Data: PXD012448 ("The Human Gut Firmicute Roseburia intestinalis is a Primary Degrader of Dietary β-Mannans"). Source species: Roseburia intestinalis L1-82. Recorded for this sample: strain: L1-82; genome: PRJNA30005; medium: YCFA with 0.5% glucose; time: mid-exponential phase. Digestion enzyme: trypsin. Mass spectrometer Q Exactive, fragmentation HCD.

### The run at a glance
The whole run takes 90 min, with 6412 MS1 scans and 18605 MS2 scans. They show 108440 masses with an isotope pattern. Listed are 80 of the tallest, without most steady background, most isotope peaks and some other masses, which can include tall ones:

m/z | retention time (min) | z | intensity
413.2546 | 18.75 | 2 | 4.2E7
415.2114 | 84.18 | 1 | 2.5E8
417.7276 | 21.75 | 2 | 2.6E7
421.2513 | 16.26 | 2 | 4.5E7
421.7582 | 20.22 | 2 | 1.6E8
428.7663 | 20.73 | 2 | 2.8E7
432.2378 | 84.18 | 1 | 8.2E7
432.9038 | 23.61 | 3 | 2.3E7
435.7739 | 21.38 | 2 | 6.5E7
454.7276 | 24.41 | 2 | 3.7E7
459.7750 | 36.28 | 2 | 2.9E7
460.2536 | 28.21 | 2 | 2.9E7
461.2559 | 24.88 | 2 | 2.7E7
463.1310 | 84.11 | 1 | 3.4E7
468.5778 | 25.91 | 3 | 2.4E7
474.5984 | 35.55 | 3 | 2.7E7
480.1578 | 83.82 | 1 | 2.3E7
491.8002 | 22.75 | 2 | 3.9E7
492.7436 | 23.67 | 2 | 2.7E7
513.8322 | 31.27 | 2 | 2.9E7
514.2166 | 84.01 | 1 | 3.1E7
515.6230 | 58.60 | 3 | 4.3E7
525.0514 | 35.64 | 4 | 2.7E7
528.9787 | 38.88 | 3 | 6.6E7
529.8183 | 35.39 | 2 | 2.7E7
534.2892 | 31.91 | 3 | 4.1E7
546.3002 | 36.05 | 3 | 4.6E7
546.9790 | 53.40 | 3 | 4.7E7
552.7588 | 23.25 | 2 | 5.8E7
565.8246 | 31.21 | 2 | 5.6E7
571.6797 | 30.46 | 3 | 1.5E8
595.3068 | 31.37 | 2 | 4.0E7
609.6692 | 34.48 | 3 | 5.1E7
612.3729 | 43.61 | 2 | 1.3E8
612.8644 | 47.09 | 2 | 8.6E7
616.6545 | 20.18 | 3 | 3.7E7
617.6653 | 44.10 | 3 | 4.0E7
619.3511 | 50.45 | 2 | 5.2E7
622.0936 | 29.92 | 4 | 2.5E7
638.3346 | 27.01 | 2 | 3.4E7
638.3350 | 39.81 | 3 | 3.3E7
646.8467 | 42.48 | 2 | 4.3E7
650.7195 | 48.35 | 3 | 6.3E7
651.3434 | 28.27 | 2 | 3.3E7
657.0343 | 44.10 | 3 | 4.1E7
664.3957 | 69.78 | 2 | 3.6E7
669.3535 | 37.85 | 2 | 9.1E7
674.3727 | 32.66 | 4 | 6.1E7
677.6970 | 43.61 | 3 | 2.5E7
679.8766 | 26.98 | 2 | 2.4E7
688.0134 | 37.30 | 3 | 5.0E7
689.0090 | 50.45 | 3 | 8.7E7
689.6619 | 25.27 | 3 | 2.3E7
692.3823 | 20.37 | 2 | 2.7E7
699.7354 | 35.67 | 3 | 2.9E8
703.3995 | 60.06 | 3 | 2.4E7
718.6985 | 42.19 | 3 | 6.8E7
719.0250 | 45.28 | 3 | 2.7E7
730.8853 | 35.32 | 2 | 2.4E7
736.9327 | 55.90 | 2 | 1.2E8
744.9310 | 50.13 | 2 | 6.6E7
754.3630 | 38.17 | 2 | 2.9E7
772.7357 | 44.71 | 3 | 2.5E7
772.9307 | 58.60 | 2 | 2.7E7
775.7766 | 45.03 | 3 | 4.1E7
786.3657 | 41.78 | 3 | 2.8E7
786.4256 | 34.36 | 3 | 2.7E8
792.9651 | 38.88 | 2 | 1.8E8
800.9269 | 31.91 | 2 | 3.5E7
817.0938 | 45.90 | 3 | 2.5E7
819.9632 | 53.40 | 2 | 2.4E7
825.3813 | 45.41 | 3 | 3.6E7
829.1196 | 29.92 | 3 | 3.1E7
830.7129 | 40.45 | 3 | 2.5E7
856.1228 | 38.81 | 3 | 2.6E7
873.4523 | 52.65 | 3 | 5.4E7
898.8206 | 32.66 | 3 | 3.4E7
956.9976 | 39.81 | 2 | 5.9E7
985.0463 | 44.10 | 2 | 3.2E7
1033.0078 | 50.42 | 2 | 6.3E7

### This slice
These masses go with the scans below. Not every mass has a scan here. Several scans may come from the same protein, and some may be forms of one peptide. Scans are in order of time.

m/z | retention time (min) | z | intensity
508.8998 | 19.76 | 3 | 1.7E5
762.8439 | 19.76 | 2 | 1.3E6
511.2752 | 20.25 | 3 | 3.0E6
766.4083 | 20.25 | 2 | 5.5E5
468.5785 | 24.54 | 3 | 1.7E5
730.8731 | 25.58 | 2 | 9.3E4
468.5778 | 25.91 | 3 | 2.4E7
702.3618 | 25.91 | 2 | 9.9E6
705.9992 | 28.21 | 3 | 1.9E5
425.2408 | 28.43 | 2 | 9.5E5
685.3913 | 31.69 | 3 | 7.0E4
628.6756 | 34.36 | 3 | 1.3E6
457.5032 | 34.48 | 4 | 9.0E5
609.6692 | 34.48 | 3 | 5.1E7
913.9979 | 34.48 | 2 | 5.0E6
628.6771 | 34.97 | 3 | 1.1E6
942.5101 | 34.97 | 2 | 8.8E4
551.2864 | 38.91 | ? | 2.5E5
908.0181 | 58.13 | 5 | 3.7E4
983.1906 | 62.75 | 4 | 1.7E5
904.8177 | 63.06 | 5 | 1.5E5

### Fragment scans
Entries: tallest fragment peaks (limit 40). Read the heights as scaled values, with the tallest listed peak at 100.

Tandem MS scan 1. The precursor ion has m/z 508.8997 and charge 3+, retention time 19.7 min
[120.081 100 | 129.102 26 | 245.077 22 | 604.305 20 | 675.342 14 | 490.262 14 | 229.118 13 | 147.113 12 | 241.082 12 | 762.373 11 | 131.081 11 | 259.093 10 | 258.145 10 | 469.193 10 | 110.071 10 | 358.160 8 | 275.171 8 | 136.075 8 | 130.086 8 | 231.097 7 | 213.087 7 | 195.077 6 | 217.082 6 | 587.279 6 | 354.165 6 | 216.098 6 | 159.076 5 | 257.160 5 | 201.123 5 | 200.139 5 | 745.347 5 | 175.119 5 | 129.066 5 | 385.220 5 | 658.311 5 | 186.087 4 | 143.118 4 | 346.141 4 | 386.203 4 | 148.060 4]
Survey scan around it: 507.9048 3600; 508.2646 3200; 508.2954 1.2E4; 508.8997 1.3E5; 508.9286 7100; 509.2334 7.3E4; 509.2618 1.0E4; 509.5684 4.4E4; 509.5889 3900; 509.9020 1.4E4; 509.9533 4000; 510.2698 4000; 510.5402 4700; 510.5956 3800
Proposed sequence: EELDEFSANSQQK
Estimated confidence: 99%
Close rivals: nothing close
Fragment assignments: 147.113 = y1 | 275.171 = y2 | 490.262 = y4 | 604.305 = y5 | 675.342 = y6 | 762.373 = y7 | 259.093 = b2 | 129.102 = y1-H2O | 130.086 = y1-NH3 | 257.160 = y2-H2O | 258.145 = y2-NH3 | 385.220 = y3-H2O | 386.203 = y3-NH3 | 587.279 = y5-NH3 | 658.311 = y6-NH3 | 745.347 = y7-NH3 | 241.082 = b2-H2O | 354.165 = b3-H2O | 469.193 = b4-H2O | 231.097 = a2 | 131.081 = SA-CO internal | 159.076 = SA internal | 186.087 = AN internal | 201.123 = LD-CO internal | 216.098 = SQ internal | 217.082 = DE-CO internal | 229.118 = LD internal | 245.077 = DE internal | 358.160 = ELD internal | 120.081 = F immonium

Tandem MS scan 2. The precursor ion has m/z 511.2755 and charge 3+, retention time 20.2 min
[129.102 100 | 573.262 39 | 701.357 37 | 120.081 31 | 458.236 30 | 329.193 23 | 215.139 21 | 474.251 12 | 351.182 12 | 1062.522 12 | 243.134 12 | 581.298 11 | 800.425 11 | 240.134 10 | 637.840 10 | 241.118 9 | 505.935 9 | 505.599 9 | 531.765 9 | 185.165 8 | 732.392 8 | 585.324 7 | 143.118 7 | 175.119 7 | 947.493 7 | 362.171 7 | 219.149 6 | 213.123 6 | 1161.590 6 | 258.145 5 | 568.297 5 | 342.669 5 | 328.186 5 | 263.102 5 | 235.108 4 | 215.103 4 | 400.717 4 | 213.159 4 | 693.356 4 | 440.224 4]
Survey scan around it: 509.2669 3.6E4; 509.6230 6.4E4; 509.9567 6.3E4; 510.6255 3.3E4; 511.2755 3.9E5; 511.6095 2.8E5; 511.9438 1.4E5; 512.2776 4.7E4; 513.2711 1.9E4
Proposed sequence: KEIVDFVKDEGPR
Estimated confidence: 99%
Close rivals: nothing close
Fragment assignments: 175.119 = y1 | 329.193 = y3 | 458.236 = y4 | 573.262 = y5 | 701.357 = y6 | 351.182 = y6^2 | 800.425 = y7 | 400.717 = y7^2 | 947.493 = y8 | 474.251 = y8^2 | 1062.522 = y9 | 531.765 = y9^2 | 1161.590 = y10 | 581.298 = y10^2 | 637.840 = y11^2 | 258.145 = b2 | 585.324 = b5 | 732.392 = b6 | 440.224 = y4-H2O | 342.669 = y6-NH3^2 | 693.356 = y12-H2O^2 | 240.134 = b2-H2O | 241.118 = b2-NH3 | 568.297 = b5-NH3 | 505.599 = precursor-NH3^3 | 185.165 = IV-CO internal | 213.159 = IV internal | 215.103 = VD internal | 215.139 = EI-CO internal | 235.108 = DF-CO internal | 243.134 = EI internal | 263.102 = DF internal | 328.186 = IVD internal | 362.171 = VDF internal | 120.081 = F immonium | 505.935 = precursor-NH3^3+i

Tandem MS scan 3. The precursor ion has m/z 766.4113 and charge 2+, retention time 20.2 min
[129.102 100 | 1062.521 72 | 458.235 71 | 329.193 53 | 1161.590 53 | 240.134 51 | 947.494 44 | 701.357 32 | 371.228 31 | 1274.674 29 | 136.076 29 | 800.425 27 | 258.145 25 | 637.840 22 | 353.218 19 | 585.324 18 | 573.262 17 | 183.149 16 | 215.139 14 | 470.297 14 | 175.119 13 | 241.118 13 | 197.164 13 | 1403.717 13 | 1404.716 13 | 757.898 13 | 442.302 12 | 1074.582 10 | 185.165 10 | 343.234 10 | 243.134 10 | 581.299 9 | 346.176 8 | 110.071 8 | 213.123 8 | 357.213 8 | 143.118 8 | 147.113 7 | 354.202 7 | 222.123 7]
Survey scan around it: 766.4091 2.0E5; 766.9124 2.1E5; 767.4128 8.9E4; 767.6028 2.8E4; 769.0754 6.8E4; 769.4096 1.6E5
Same neutral mass as scan 2, at another charge and at about the same time. Shared peaks include scan 2's y5, y6, y7, y8, y9, y10, y10^2 and y11^2.
Proposed sequence: KEIVDFVKDEGPR
Estimated confidence: 99%
Close rivals: nothing close
Fragment assignments: 175.119 = y1 | 329.193 = y3 | 458.235 = y4 | 573.262 = y5 | 701.357 = y6 | 800.425 = y7 | 947.494 = y8 | 1062.521 = y9 | 1161.590 = y10 | 581.299 = y10^2 | 1274.674 = y11 | 637.840 = y11^2 | 1403.717 = y12 | 258.145 = b2 | 371.228 = b3 | 470.297 = b4 | 585.324 = b5 | 1074.582 = b9 | 240.134 = b2-H2O | 241.118 = b2-NH3 | 353.218 = b3-H2O | 354.202 = b3-NH3 | 343.234 = a3 | 442.302 = a4 | 757.898 = precursor-NH3^2 | 215.139 = EI-CO internal | 243.134 = EI internal | 1404.716 = y12+i

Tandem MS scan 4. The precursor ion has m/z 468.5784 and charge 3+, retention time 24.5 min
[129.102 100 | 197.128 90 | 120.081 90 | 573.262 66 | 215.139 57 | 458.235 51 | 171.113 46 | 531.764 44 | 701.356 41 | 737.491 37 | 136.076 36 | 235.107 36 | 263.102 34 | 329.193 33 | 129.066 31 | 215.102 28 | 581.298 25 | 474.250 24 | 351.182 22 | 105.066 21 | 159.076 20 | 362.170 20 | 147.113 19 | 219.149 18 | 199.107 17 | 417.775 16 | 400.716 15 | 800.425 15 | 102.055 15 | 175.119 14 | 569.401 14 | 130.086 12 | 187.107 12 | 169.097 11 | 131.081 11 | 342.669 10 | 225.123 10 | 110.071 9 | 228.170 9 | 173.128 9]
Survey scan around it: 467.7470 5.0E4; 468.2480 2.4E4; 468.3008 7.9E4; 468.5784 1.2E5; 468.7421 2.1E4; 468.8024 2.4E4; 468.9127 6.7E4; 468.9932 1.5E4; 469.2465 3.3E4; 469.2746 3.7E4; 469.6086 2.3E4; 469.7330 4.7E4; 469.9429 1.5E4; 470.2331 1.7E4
Compared with scan 2, this peptide measures about 128.09 Da lighter. The peaks in common include scan 2's y5, y6, y6^2, y7, y7^2, y8^2, y9^2 and y10^2.
Proposed sequence: EIVDFVKDEGPR
Estimated confidence: 99%
Close rivals: nothing close
Fragment assignments: 175.119 = y1 | 329.193 = y3 | 458.235 = y4 | 573.262 = y5 | 701.356 = y6 | 351.182 = y6^2 | 800.425 = y7 | 400.716 = y7^2 | 474.250 = y8^2 | 531.764 = y9^2 | 581.298 = y10^2 | 342.669 = y6-NH3^2 | 225.123 = b2-H2O | 102.055 = a1 | 215.139 = a2 | 187.107 = VD-CO internal | 215.102 = VD internal | 228.170 = VK internal | 235.107 = DF-CO internal | 263.102 = DF internal | 362.170 = VDF internal | 120.081 = F immonium

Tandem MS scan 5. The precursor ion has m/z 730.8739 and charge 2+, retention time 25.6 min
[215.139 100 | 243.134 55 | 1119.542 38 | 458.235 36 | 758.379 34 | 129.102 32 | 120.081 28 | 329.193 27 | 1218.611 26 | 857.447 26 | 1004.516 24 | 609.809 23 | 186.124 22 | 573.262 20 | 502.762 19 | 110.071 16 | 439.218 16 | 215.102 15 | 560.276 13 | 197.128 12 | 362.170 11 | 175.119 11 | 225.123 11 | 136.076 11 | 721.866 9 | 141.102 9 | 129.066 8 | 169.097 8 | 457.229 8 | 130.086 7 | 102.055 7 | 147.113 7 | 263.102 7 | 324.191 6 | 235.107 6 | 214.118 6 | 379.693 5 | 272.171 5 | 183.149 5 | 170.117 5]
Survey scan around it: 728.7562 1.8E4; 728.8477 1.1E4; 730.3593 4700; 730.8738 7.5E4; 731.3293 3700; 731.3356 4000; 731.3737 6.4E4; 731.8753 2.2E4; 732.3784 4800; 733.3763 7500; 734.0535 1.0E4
Relative to scan 4, this peptide measures about 57.02 Da heavier. Recurring here: that scan's y1, y3, y4 and y5. Moved by the same mass, divided by the ion's charge: scan 4's y6 to 758.379, y6^2 to 379.693, y7 to 857.447, y8^2 to 502.762, y9^2 to 560.276.
Proposed sequence: EIVDFVK(+57.02)DEGPR
Estimated confidence: 75%
Close rivals: another sequence or form 25%
Fragment assignments: 175.119 = y1 | 272.171 = y2 | 329.193 = y3 | 458.235 = y4 | 573.262 = y5 | 758.379 = y6 | 379.693 = y6^2 | 857.447 = y7 | 1004.516 = y8 | 502.762 = y8^2 | 1119.542 = y9 | 560.276 = y9^2 | 1218.611 = y10 | 609.809 = y10^2 | 243.134 = b2 | 457.229 = b4 | 225.123 = b2-H2O | 324.191 = b3-H2O | 439.218 = b4-H2O | 102.055 = a1 | 215.139 = a2 | 721.866 = precursor-H2O^2 | 215.102 = VD internal | 235.107 = DF-CO internal | 263.102 = DF internal | 362.170 = VDF internal | 120.081 = F immonium

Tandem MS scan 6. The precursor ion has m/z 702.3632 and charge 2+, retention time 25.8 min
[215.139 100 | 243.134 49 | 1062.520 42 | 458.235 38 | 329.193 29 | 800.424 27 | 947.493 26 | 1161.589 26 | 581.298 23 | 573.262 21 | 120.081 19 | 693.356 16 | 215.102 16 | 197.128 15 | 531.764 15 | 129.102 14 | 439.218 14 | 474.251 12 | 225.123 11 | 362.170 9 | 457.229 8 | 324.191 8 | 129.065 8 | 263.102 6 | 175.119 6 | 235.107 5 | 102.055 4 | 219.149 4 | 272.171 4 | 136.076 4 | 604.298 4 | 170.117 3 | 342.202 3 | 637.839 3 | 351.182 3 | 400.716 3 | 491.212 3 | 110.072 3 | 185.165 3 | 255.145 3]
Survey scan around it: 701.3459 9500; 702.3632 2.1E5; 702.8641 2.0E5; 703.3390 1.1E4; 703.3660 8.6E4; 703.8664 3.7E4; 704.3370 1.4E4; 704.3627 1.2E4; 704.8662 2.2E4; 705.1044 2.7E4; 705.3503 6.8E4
Same neutral mass as scan 4, in a different charge state. Shared peaks include scan 4's y4, y5, y6^2, y7, y7^2, y8^2, y9^2 and y10^2.
Proposed sequence: EIVDFVKDEGPR
Estimated confidence: 99%
Close rivals: nothing close
Fragment assignments: 175.119 = y1 | 272.171 = y2 | 329.193 = y3 | 458.235 = y4 | 573.262 = y5 | 351.182 = y6^2 | 800.424 = y7 | 400.716 = y7^2 | 947.493 = y8 | 474.251 = y8^2 | 1062.520 = y9 | 531.764 = y9^2 | 1161.589 = y10 | 581.298 = y10^2 | 637.839 = y11^2 | 243.134 = b2 | 342.202 = b3 | 457.229 = b4 | 604.298 = b5 | 255.145 = y2-NH3 | 225.123 = b2-H2O | 324.191 = b3-H2O | 439.218 = b4-H2O | 102.055 = a1 | 215.139 = a2 | 693.356 = precursor-H2O^2 | 215.102 = VD internal | 235.107 = DF-CO internal | 263.102 = DF internal | 362.170 = VDF internal | 120.081 = F immonium

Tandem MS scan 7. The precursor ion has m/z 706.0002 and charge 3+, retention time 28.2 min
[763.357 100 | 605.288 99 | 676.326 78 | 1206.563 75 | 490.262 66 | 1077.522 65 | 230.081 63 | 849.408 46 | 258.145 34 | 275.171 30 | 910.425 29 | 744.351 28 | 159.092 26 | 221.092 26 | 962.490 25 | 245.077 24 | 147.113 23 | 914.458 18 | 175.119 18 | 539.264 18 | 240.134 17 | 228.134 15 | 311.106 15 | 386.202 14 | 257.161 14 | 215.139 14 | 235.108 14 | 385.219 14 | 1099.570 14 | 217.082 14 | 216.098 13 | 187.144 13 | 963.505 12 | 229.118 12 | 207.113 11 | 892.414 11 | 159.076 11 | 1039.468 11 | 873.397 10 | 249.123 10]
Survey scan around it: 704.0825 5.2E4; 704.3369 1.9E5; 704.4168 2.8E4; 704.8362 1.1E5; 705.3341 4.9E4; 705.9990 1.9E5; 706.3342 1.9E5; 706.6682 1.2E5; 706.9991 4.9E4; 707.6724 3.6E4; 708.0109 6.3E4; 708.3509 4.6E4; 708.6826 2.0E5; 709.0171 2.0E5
Relative to scan 1, the neutral mass is about 591.30 Da heavier. The peaks in common include scan 1's y1, y2 and y4.
Proposed sequence: YGITREELDEFSAN(+0.98)SQQK
Estimated confidence: 98%
Close rivals: nothing close
Fragment assignments: 147.113 = y1 | 275.171 = y2 | 490.262 = y4 | 605.288 = y5 | 676.326 = y6 | 763.357 = y7 | 910.425 = y8 | 1039.468 = y9 | 221.092 = b2 | 849.408 = b7 | 962.490 = b8 | 1077.522 = b9 | 539.264 = b9^2 | 1206.563 = b10 | 257.161 = y2-H2O | 258.145 = y2-NH3 | 385.219 = y3-H2O | 386.202 = y3-NH3 | 892.414 = y8-H2O | 159.076 = SA internal | 187.144 = IT-CO internal | 207.113 = FS-CO internal | 215.139 = IT internal | 216.098 = SQ internal | 217.082 = DE-CO internal | 229.118 = LD internal | 235.108 = FS internal | 245.077 = DE internal

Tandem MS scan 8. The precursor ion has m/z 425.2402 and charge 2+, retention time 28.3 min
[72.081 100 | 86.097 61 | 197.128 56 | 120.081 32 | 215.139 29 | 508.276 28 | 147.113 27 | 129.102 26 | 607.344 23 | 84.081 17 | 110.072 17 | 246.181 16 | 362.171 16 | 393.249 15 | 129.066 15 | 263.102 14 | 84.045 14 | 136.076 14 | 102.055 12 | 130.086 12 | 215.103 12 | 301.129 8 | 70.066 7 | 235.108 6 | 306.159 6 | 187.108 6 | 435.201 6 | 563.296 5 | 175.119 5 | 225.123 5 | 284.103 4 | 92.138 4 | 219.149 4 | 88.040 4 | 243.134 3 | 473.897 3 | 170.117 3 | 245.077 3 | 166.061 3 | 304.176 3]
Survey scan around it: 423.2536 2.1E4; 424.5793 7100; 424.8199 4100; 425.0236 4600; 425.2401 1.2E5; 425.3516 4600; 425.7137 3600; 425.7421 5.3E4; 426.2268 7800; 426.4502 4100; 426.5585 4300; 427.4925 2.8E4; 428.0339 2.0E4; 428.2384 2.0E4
Relative to scan 6, this peptide measures about 554.25 Da lighter. Shared peaks include scan 6's b2. Shifted by that mass, divided by the ion's charge: scan 6's y7 to 246.181 (y2 here), y8 to 393.249 (y3 here), y9 to 508.276 (y4 here), y10 to 607.344 (y5 here), y10^2 to 304.176 (y5^2 here).
Proposed sequence: EIVDFVK
Estimated confidence: 99%
Close rivals: nothing close
Fragment assignments: 147.113 = y1 | 246.181 = y2 | 393.249 = y3 | 508.276 = y4 | 607.344 = y5 | 304.176 = y5^2 | 243.134 = b2 | 129.102 = y1-H2O | 130.086 = y1-NH3 | 225.123 = b2-H2O | 102.055 = a1 | 215.139 = a2 | 187.108 = VD-CO internal | 215.103 = VD internal | 235.108 = DF-CO internal | 263.102 = DF internal | 362.171 = VDF internal | 72.081 = V immonium | 84.045 = E-H2O immonium | 84.081 = K-NH3 immonium | 86.097 = L/I immonium | 88.040 = D immonium | 120.081 = F immonium

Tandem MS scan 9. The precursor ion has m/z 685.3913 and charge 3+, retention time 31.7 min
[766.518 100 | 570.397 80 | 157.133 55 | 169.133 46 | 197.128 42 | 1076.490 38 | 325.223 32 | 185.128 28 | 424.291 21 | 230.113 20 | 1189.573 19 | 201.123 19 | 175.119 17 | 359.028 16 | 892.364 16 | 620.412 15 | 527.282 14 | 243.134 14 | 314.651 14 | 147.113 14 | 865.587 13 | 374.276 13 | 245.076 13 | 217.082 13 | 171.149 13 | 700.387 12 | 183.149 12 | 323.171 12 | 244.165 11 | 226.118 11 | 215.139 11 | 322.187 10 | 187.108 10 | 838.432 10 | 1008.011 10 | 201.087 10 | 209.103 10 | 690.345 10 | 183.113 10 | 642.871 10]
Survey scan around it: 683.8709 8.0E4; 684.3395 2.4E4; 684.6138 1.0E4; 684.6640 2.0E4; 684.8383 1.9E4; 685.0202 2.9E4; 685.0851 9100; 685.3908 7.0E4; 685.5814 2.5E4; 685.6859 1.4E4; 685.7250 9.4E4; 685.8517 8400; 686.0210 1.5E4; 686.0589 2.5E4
Proposed sequence: AIAEGKFDDEIVPVPVKVK
Estimated confidence: 90%
Close rivals: nothing close
Fragment assignments: 147.113 = y1 | 374.276 = y3 | 570.397 = y5 | 766.518 = y7 | 865.587 = y8 | 185.128 = b2 | 1076.490 = b10 | 1189.573 = b11 | 157.133 = a2 | 169.133 = VP-CO internal | 197.128 = VP internal | 201.087 = AE internal | 215.139 = EI-CO internal | 217.082 = DE-CO internal | 243.134 = EI internal | 245.076 = DE internal | 325.223 = PVK internal | 424.291 = VPVK internal | 620.412 = PVPVKV internal

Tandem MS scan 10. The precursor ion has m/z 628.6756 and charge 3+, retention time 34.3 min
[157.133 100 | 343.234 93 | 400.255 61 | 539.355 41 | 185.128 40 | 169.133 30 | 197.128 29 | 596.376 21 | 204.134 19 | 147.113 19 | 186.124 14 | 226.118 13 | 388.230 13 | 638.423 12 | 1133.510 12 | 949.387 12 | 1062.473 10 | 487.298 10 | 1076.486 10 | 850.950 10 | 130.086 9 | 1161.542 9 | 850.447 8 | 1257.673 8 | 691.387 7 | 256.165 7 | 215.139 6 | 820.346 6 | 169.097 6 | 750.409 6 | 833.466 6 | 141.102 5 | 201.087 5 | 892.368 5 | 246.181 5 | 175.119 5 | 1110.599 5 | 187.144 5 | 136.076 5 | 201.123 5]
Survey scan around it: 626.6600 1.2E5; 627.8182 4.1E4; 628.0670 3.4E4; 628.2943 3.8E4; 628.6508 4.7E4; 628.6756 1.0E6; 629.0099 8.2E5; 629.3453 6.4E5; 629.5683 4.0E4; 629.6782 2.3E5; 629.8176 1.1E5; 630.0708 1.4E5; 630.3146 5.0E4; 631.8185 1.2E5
Proposed sequence: AIAEGK(+57.02)FDDEIVPVPVK
Estimated confidence: 70%
Close rivals: another sequence or form 30%
Fragment assignments: 147.113 = y1 | 246.181 = y2 | 343.234 = y3 | 539.355 = y5 | 638.423 = y6 | 1110.599 = y10 | 1257.673 = y11 | 750.409 = y13^2 | 850.447 = y15^2 | 185.128 = b2 | 256.165 = b3 | 1133.510 = b10 | 130.086 = y1-NH3 | 157.133 = a2 | 169.133 = VP-CO internal | 197.128 = VP internal | 201.087 = AE internal | 850.950 = y15^2+i

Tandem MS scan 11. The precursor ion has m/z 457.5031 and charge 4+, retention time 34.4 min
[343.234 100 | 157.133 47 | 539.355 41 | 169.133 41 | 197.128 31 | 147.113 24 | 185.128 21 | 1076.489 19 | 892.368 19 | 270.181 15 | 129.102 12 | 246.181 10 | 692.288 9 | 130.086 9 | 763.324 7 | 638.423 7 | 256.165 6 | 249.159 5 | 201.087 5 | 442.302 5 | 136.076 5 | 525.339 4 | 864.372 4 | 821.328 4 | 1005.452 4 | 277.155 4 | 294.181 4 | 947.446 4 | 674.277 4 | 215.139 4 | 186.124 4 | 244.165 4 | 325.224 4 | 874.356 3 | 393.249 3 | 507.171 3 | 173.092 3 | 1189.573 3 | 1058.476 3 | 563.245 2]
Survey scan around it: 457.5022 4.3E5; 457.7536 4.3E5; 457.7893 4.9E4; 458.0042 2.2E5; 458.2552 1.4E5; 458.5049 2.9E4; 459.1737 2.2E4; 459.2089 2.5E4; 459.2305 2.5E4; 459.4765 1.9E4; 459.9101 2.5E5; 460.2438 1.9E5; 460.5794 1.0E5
Against scan 9, this peptide measures about 227.17 Da lighter. The peaks in common include that scan's b2, b10, b11 and y1. Shifted by that mass: scan 9's y5 to 343.234 (y3 here), y7 to 539.355 (y5 here), y8 to 638.423 (y6 here).
Proposed sequence: AIAEGKFDDEIVPVPVK
Estimated confidence: 99%
Close rivals: nothing close
Fragment assignments: 147.113 = y1 | 246.181 = y2 | 343.234 = y3 | 442.302 = y4 | 539.355 = y5 | 270.181 = y5^2 | 638.423 = y6 | 185.128 = b2 | 256.165 = b3 | 947.446 = b9 | 1076.489 = b10 | 1189.573 = b11 | 129.102 = y1-H2O | 130.086 = y1-NH3 | 325.224 = y3-H2O | 277.155 = b6-NH3^2 | 1058.476 = b10-H2O | 157.133 = a2 | 169.133 = VP-CO internal | 173.092 = AE-CO internal | 186.124 = GK internal | 197.128 = VP internal | 201.087 = AE internal | 294.181 = PVP internal | 393.249 = VPVP internal | 507.171 = FDDE internal

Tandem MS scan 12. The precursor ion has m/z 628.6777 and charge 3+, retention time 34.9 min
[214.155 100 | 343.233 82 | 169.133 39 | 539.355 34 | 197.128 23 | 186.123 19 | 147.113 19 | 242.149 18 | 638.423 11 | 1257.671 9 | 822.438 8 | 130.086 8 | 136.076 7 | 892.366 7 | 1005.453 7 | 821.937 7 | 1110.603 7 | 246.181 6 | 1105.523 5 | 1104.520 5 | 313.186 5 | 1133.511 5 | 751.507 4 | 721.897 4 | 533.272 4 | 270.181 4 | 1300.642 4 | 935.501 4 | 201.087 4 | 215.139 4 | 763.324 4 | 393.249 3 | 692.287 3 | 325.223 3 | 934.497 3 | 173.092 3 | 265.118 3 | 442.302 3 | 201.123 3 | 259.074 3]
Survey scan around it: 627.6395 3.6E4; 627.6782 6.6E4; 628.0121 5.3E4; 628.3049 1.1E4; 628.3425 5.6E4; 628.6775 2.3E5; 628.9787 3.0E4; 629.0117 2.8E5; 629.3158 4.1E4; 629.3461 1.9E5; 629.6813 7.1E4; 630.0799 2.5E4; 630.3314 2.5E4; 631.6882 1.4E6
Compared with scan 11, this peptide measures about 57.03 Da heavier. The peaks in common include scan 11's y1, y2, y3, y4, y5, y5^2 and y6. Shifted by that mass: that scan's b2 to 242.149, b3 to 313.186, b10 to 1133.511.
Proposed sequence: (+57.02)-AIAEGKFDDEIVPVPVK
Estimated confidence: 75%
Close rivals: another sequence or form 25%
Fragment assignments: 147.113 = y1 | 246.181 = y2 | 343.233 = y3 | 442.302 = y4 | 539.355 = y5 | 270.181 = y5^2 | 638.423 = y6 | 751.507 = y7 | 1110.603 = y10 | 1257.671 = y11 | 721.897 = y13^2 | 821.937 = y15^2 | 242.149 = b2 | 313.186 = b3 | 1133.511 = b10 | 130.086 = y1-NH3 | 325.223 = y3-H2O | 214.155 = a2 | 169.133 = VP-CO internal | 173.092 = AE-CO internal | 186.123 = GK internal | 197.128 = VP internal | 201.087 = AE internal | 393.249 = VPVP internal | 822.438 = y15^2+i

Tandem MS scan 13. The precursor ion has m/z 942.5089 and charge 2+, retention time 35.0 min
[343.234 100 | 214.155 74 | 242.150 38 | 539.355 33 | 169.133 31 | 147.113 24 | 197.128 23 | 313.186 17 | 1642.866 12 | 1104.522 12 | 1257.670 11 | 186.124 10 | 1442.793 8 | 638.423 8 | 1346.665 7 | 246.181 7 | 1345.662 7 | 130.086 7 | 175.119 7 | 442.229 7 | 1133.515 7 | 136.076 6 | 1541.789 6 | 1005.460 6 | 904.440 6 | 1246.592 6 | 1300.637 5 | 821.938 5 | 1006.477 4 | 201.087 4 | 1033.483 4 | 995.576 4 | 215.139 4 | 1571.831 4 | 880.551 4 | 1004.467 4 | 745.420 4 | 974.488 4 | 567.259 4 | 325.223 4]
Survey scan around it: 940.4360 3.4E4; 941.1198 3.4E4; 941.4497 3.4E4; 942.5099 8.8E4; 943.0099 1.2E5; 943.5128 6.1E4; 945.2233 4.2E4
Compared with scan 11, this peptide measures about 57.02 Da heavier. Recurring here: that scan's y1, y2, y3, y5 and y6. Shifted by that mass: scan 11's b2 to 242.150, b3 to 313.186, b9 to 1004.467, b10 to 1133.515, b11 to 1246.592.
Proposed sequence: (+57.02)-AIAEGKFDDEIVPVPVK
Estimated confidence: 65%
Close rivals: another sequence or form 35%
Fragment assignments: 147.113 = y1 | 246.181 = y2 | 343.234 = y3 | 539.355 = y5 | 638.423 = y6 | 880.551 = y8 | 995.576 = y9 | 1257.670 = y11 | 1442.793 = y13 | 1571.831 = y14 | 1642.866 = y15 | 821.938 = y15^2 | 242.150 = b2 | 313.186 = b3 | 442.229 = b4 | 1004.467 = b9 | 1133.515 = b10 | 567.259 = b10^2 | 1246.592 = b11 | 1345.662 = b12 | 1541.789 = b14 | 130.086 = y1-NH3 | 325.223 = y3-H2O | 214.155 = a2 | 169.133 = VP-CO internal | 186.124 = GK internal | 197.128 = VP internal | 201.087 = AE internal | 1346.665 = b12+i

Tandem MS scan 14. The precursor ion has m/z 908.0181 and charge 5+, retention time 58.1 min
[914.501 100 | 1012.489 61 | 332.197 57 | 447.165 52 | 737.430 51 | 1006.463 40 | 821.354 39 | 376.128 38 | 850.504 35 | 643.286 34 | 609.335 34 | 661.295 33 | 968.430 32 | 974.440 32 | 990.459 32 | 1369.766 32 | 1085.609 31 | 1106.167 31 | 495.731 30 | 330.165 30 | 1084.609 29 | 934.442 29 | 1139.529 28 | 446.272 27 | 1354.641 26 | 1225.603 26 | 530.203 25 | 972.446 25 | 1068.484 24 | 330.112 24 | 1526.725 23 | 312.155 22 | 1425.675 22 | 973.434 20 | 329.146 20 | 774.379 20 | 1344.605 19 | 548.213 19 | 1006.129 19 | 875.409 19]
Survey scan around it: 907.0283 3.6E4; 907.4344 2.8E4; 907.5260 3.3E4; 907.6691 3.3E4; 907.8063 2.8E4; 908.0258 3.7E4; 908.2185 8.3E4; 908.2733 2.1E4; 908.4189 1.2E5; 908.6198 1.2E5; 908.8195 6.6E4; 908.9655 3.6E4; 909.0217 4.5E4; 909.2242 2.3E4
Proposed sequence: M(+15.99)NNATIIDTMVNDALTDAFNHYHM(+15.99)MITAENVC(+57.02)DKYGITR
Estimated confidence: 45%
Close rivals: M(+15.99)NNATIIDTMVNDALTDAFNHYHMM(+15.99)ITAENVC(+57.02)DKYGITR 40%; another sequence or form 15%
Same sequence; the site is what is uncertain.
Fragment assignments (top candidate): 446.272 = y4 | 609.335 = y5 | 737.430 = y6 | 1012.489 = y8 | 1225.603 = y10 | 1354.641 = y11 | 1425.675 = y12 | 1526.725 = y13 | 968.430 = y24^3 | 1006.129 = y25^3 | 1106.167 = y28^3 | 376.128 = b3 | 447.165 = b4 | 548.213 = b5 | 661.295 = b6 | 774.379 = b7 | 990.459 = b9 | 530.203 = b5-H2O | 643.286 = b6-H2O | 972.446 = b9-H2O | 973.434 = b9-NH3 | 312.155 = IDT-H2O internal | 329.146 = VND internal | 330.165 = IDT internal | 1006.463 = y25^3+i

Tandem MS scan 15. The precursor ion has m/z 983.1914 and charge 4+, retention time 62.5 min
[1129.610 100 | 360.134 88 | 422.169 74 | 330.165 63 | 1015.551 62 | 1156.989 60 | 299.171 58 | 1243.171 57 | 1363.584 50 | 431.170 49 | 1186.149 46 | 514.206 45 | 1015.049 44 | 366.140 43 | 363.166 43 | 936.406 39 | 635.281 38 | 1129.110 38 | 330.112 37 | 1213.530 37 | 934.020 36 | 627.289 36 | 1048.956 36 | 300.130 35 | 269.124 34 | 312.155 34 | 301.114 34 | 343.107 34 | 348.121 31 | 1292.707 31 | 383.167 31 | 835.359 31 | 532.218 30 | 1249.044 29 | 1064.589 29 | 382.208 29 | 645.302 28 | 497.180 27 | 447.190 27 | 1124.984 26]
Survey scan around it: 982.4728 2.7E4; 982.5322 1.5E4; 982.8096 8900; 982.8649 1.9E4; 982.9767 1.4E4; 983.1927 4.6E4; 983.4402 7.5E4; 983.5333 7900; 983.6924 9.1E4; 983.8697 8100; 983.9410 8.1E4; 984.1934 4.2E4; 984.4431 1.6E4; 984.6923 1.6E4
Proposed sequence: MNNATIIDTMVNDALTDAFNHYHMM(+15.99)ITAENVC(+57.02)DK
Estimated confidence: 45%
Close rivals: MNNATIIDTMVNDALTDAFNHYHM(+15.99)MITAENVC(+57.02)DK 40%
Same sequence; the site is what is uncertain.
Fragment assignments (top candidate): 422.169 = y3 | 635.281 = y5 | 835.359 = y7 | 936.406 = y8 | 1048.956 = y17^2 | 1156.989 = y19^2 | 1213.530 = y20^2 | 1249.044 = y21^2 | 1363.584 = y23^2 | 360.134 = b3 | 431.170 = b4 | 532.218 = b5 | 645.302 = b6 | 1124.984 = y19-CH4SO^2 | 343.107 = b3-NH3 | 514.206 = b5-H2O | 627.289 = b6-H2O | 300.130 = NNA internal | 301.114 = NDA internal | 312.155 = IDT-H2O internal | 330.112 = DTM-H2O internal | 330.165 = IDT internal | 348.121 = DTM internal | 447.190 = DTMV internal

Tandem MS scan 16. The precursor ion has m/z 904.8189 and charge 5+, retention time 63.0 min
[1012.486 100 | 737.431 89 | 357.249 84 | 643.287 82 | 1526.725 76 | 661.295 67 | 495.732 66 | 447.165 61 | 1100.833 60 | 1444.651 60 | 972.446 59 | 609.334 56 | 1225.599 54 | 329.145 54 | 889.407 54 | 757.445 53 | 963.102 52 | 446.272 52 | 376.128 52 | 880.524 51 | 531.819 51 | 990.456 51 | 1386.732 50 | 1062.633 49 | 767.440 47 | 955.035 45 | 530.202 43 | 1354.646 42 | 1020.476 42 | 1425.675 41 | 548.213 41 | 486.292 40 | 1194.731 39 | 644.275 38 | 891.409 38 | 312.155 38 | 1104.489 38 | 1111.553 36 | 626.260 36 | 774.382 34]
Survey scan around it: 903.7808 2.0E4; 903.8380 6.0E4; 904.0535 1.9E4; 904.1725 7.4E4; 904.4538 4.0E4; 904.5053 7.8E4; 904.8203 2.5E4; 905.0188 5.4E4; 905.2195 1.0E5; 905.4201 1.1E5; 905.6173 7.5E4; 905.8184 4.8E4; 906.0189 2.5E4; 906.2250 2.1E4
Proposed sequence: M(+15.99)NNATIIDTMVNDALTDAFNHYHMMITAENVC(+57.02)DKYGITR
Estimated confidence: 90%
Close rivals: nothing close
Fragment assignments: 446.272 = y4 | 609.334 = y5 | 737.431 = y6 | 1012.486 = y8 | 1111.553 = y9 | 1225.599 = y10 | 1354.646 = y11 | 1425.675 = y12 | 1526.725 = y13 | 963.102 = y24^3 | 1100.833 = y28^3 | 376.128 = b3 | 447.165 = b4 | 548.213 = b5 | 661.295 = b6 | 774.382 = b7 | 889.407 = b8 | 990.456 = b9 | 530.202 = b5-H2O | 643.287 = b6-H2O | 644.275 = b6-NH3 | 972.446 = b9-H2O | 329.145 = VND internal

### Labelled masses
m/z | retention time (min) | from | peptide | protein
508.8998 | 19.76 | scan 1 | EELDEFSANSQQK | Acetyl-CoA acetyltransferase (C7G582)
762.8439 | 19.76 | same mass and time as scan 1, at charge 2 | EELDEFSANSQQK | Acetyl-CoA acetyltransferase (C7G582)
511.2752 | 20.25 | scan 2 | KEIVDFVKDEGPR | Acetyl-CoA acetyltransferase (C7G582)
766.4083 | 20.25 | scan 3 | KEIVDFVKDEGPR | Acetyl-CoA acetyltransferase (C7G582)
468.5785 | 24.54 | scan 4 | EIVDFVKDEGPR | Acetyl-CoA acetyltransferase (C7G582)
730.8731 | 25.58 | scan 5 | EIVDFVK(+57.02)DEGPR (uncertain) | Acetyl-CoA acetyltransferase (C7G582), if the peptide is right
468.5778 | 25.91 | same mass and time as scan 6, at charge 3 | EIVDFVKDEGPR | Acetyl-CoA acetyltransferase (C7G582)
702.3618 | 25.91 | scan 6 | EIVDFVKDEGPR | Acetyl-CoA acetyltransferase (C7G582)
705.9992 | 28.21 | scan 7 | YGITREELDEFSAN(+0.98)SQQK | Acetyl-CoA acetyltransferase (C7G582)
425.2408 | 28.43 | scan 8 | EIVDFVK | Acetyl-CoA acetyltransferase (C7G582)
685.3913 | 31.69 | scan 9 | AIAEGKFDDEIVPVPVKVK | Acetyl-CoA acetyltransferase (C7G582)
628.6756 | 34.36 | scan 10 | AIAEGK(+57.02)FDDEIVPVPVK (uncertain) | Acetyl-CoA acetyltransferase (C7G582), if the peptide is right
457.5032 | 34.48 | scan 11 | AIAEGKFDDEIVPVPVK | Acetyl-CoA acetyltransferase (C7G582)
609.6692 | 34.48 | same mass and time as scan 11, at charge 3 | AIAEGKFDDEIVPVPVK | Acetyl-CoA acetyltransferase (C7G582)
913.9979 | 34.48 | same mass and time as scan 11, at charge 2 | AIAEGKFDDEIVPVPVK | Acetyl-CoA acetyltransferase (C7G582)
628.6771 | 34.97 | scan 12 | (+57.02)-AIAEGKFDDEIVPVPVK (uncertain) | Acetyl-CoA acetyltransferase (C7G582), if the peptide is right
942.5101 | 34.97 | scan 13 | (+57.02)-AIAEGKFDDEIVPVPVK (uncertain) | Acetyl-CoA acetyltransferase (C7G582), if the peptide is right
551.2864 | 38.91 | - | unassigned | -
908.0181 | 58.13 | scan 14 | M(+15.99)NNATIIDTMVNDALTDAFNHYHM(+15.99)MITAENVC(+57.02)DKYGITR (site uncertain) | Acetyl-CoA acetyltransferase (C7G582)
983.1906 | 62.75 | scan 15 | MNNATIIDTMVNDALTDAFNHYHMM(+15.99)ITAENVC(+57.02)DK (site uncertain) | Acetyl-CoA acetyltransferase (C7G582)
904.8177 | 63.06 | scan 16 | M(+15.99)NNATIIDTMVNDALTDAFNHYHMMITAENVC(+57.02)DKYGITR | Acetyl-CoA acetyltransferase (C7G582)

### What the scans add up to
- Scans 1, 2, 3, 4, 6, 7, 8, 9, 11, 14, 15 and 16: 9 peptides of Acetyl-CoA acetyltransferase (ROSINTL182_05039, C7G582). These scans cover residues 141-192 and 196-227 of its 399 residues. Scans 5, 10, 12 and 13 may belong here too.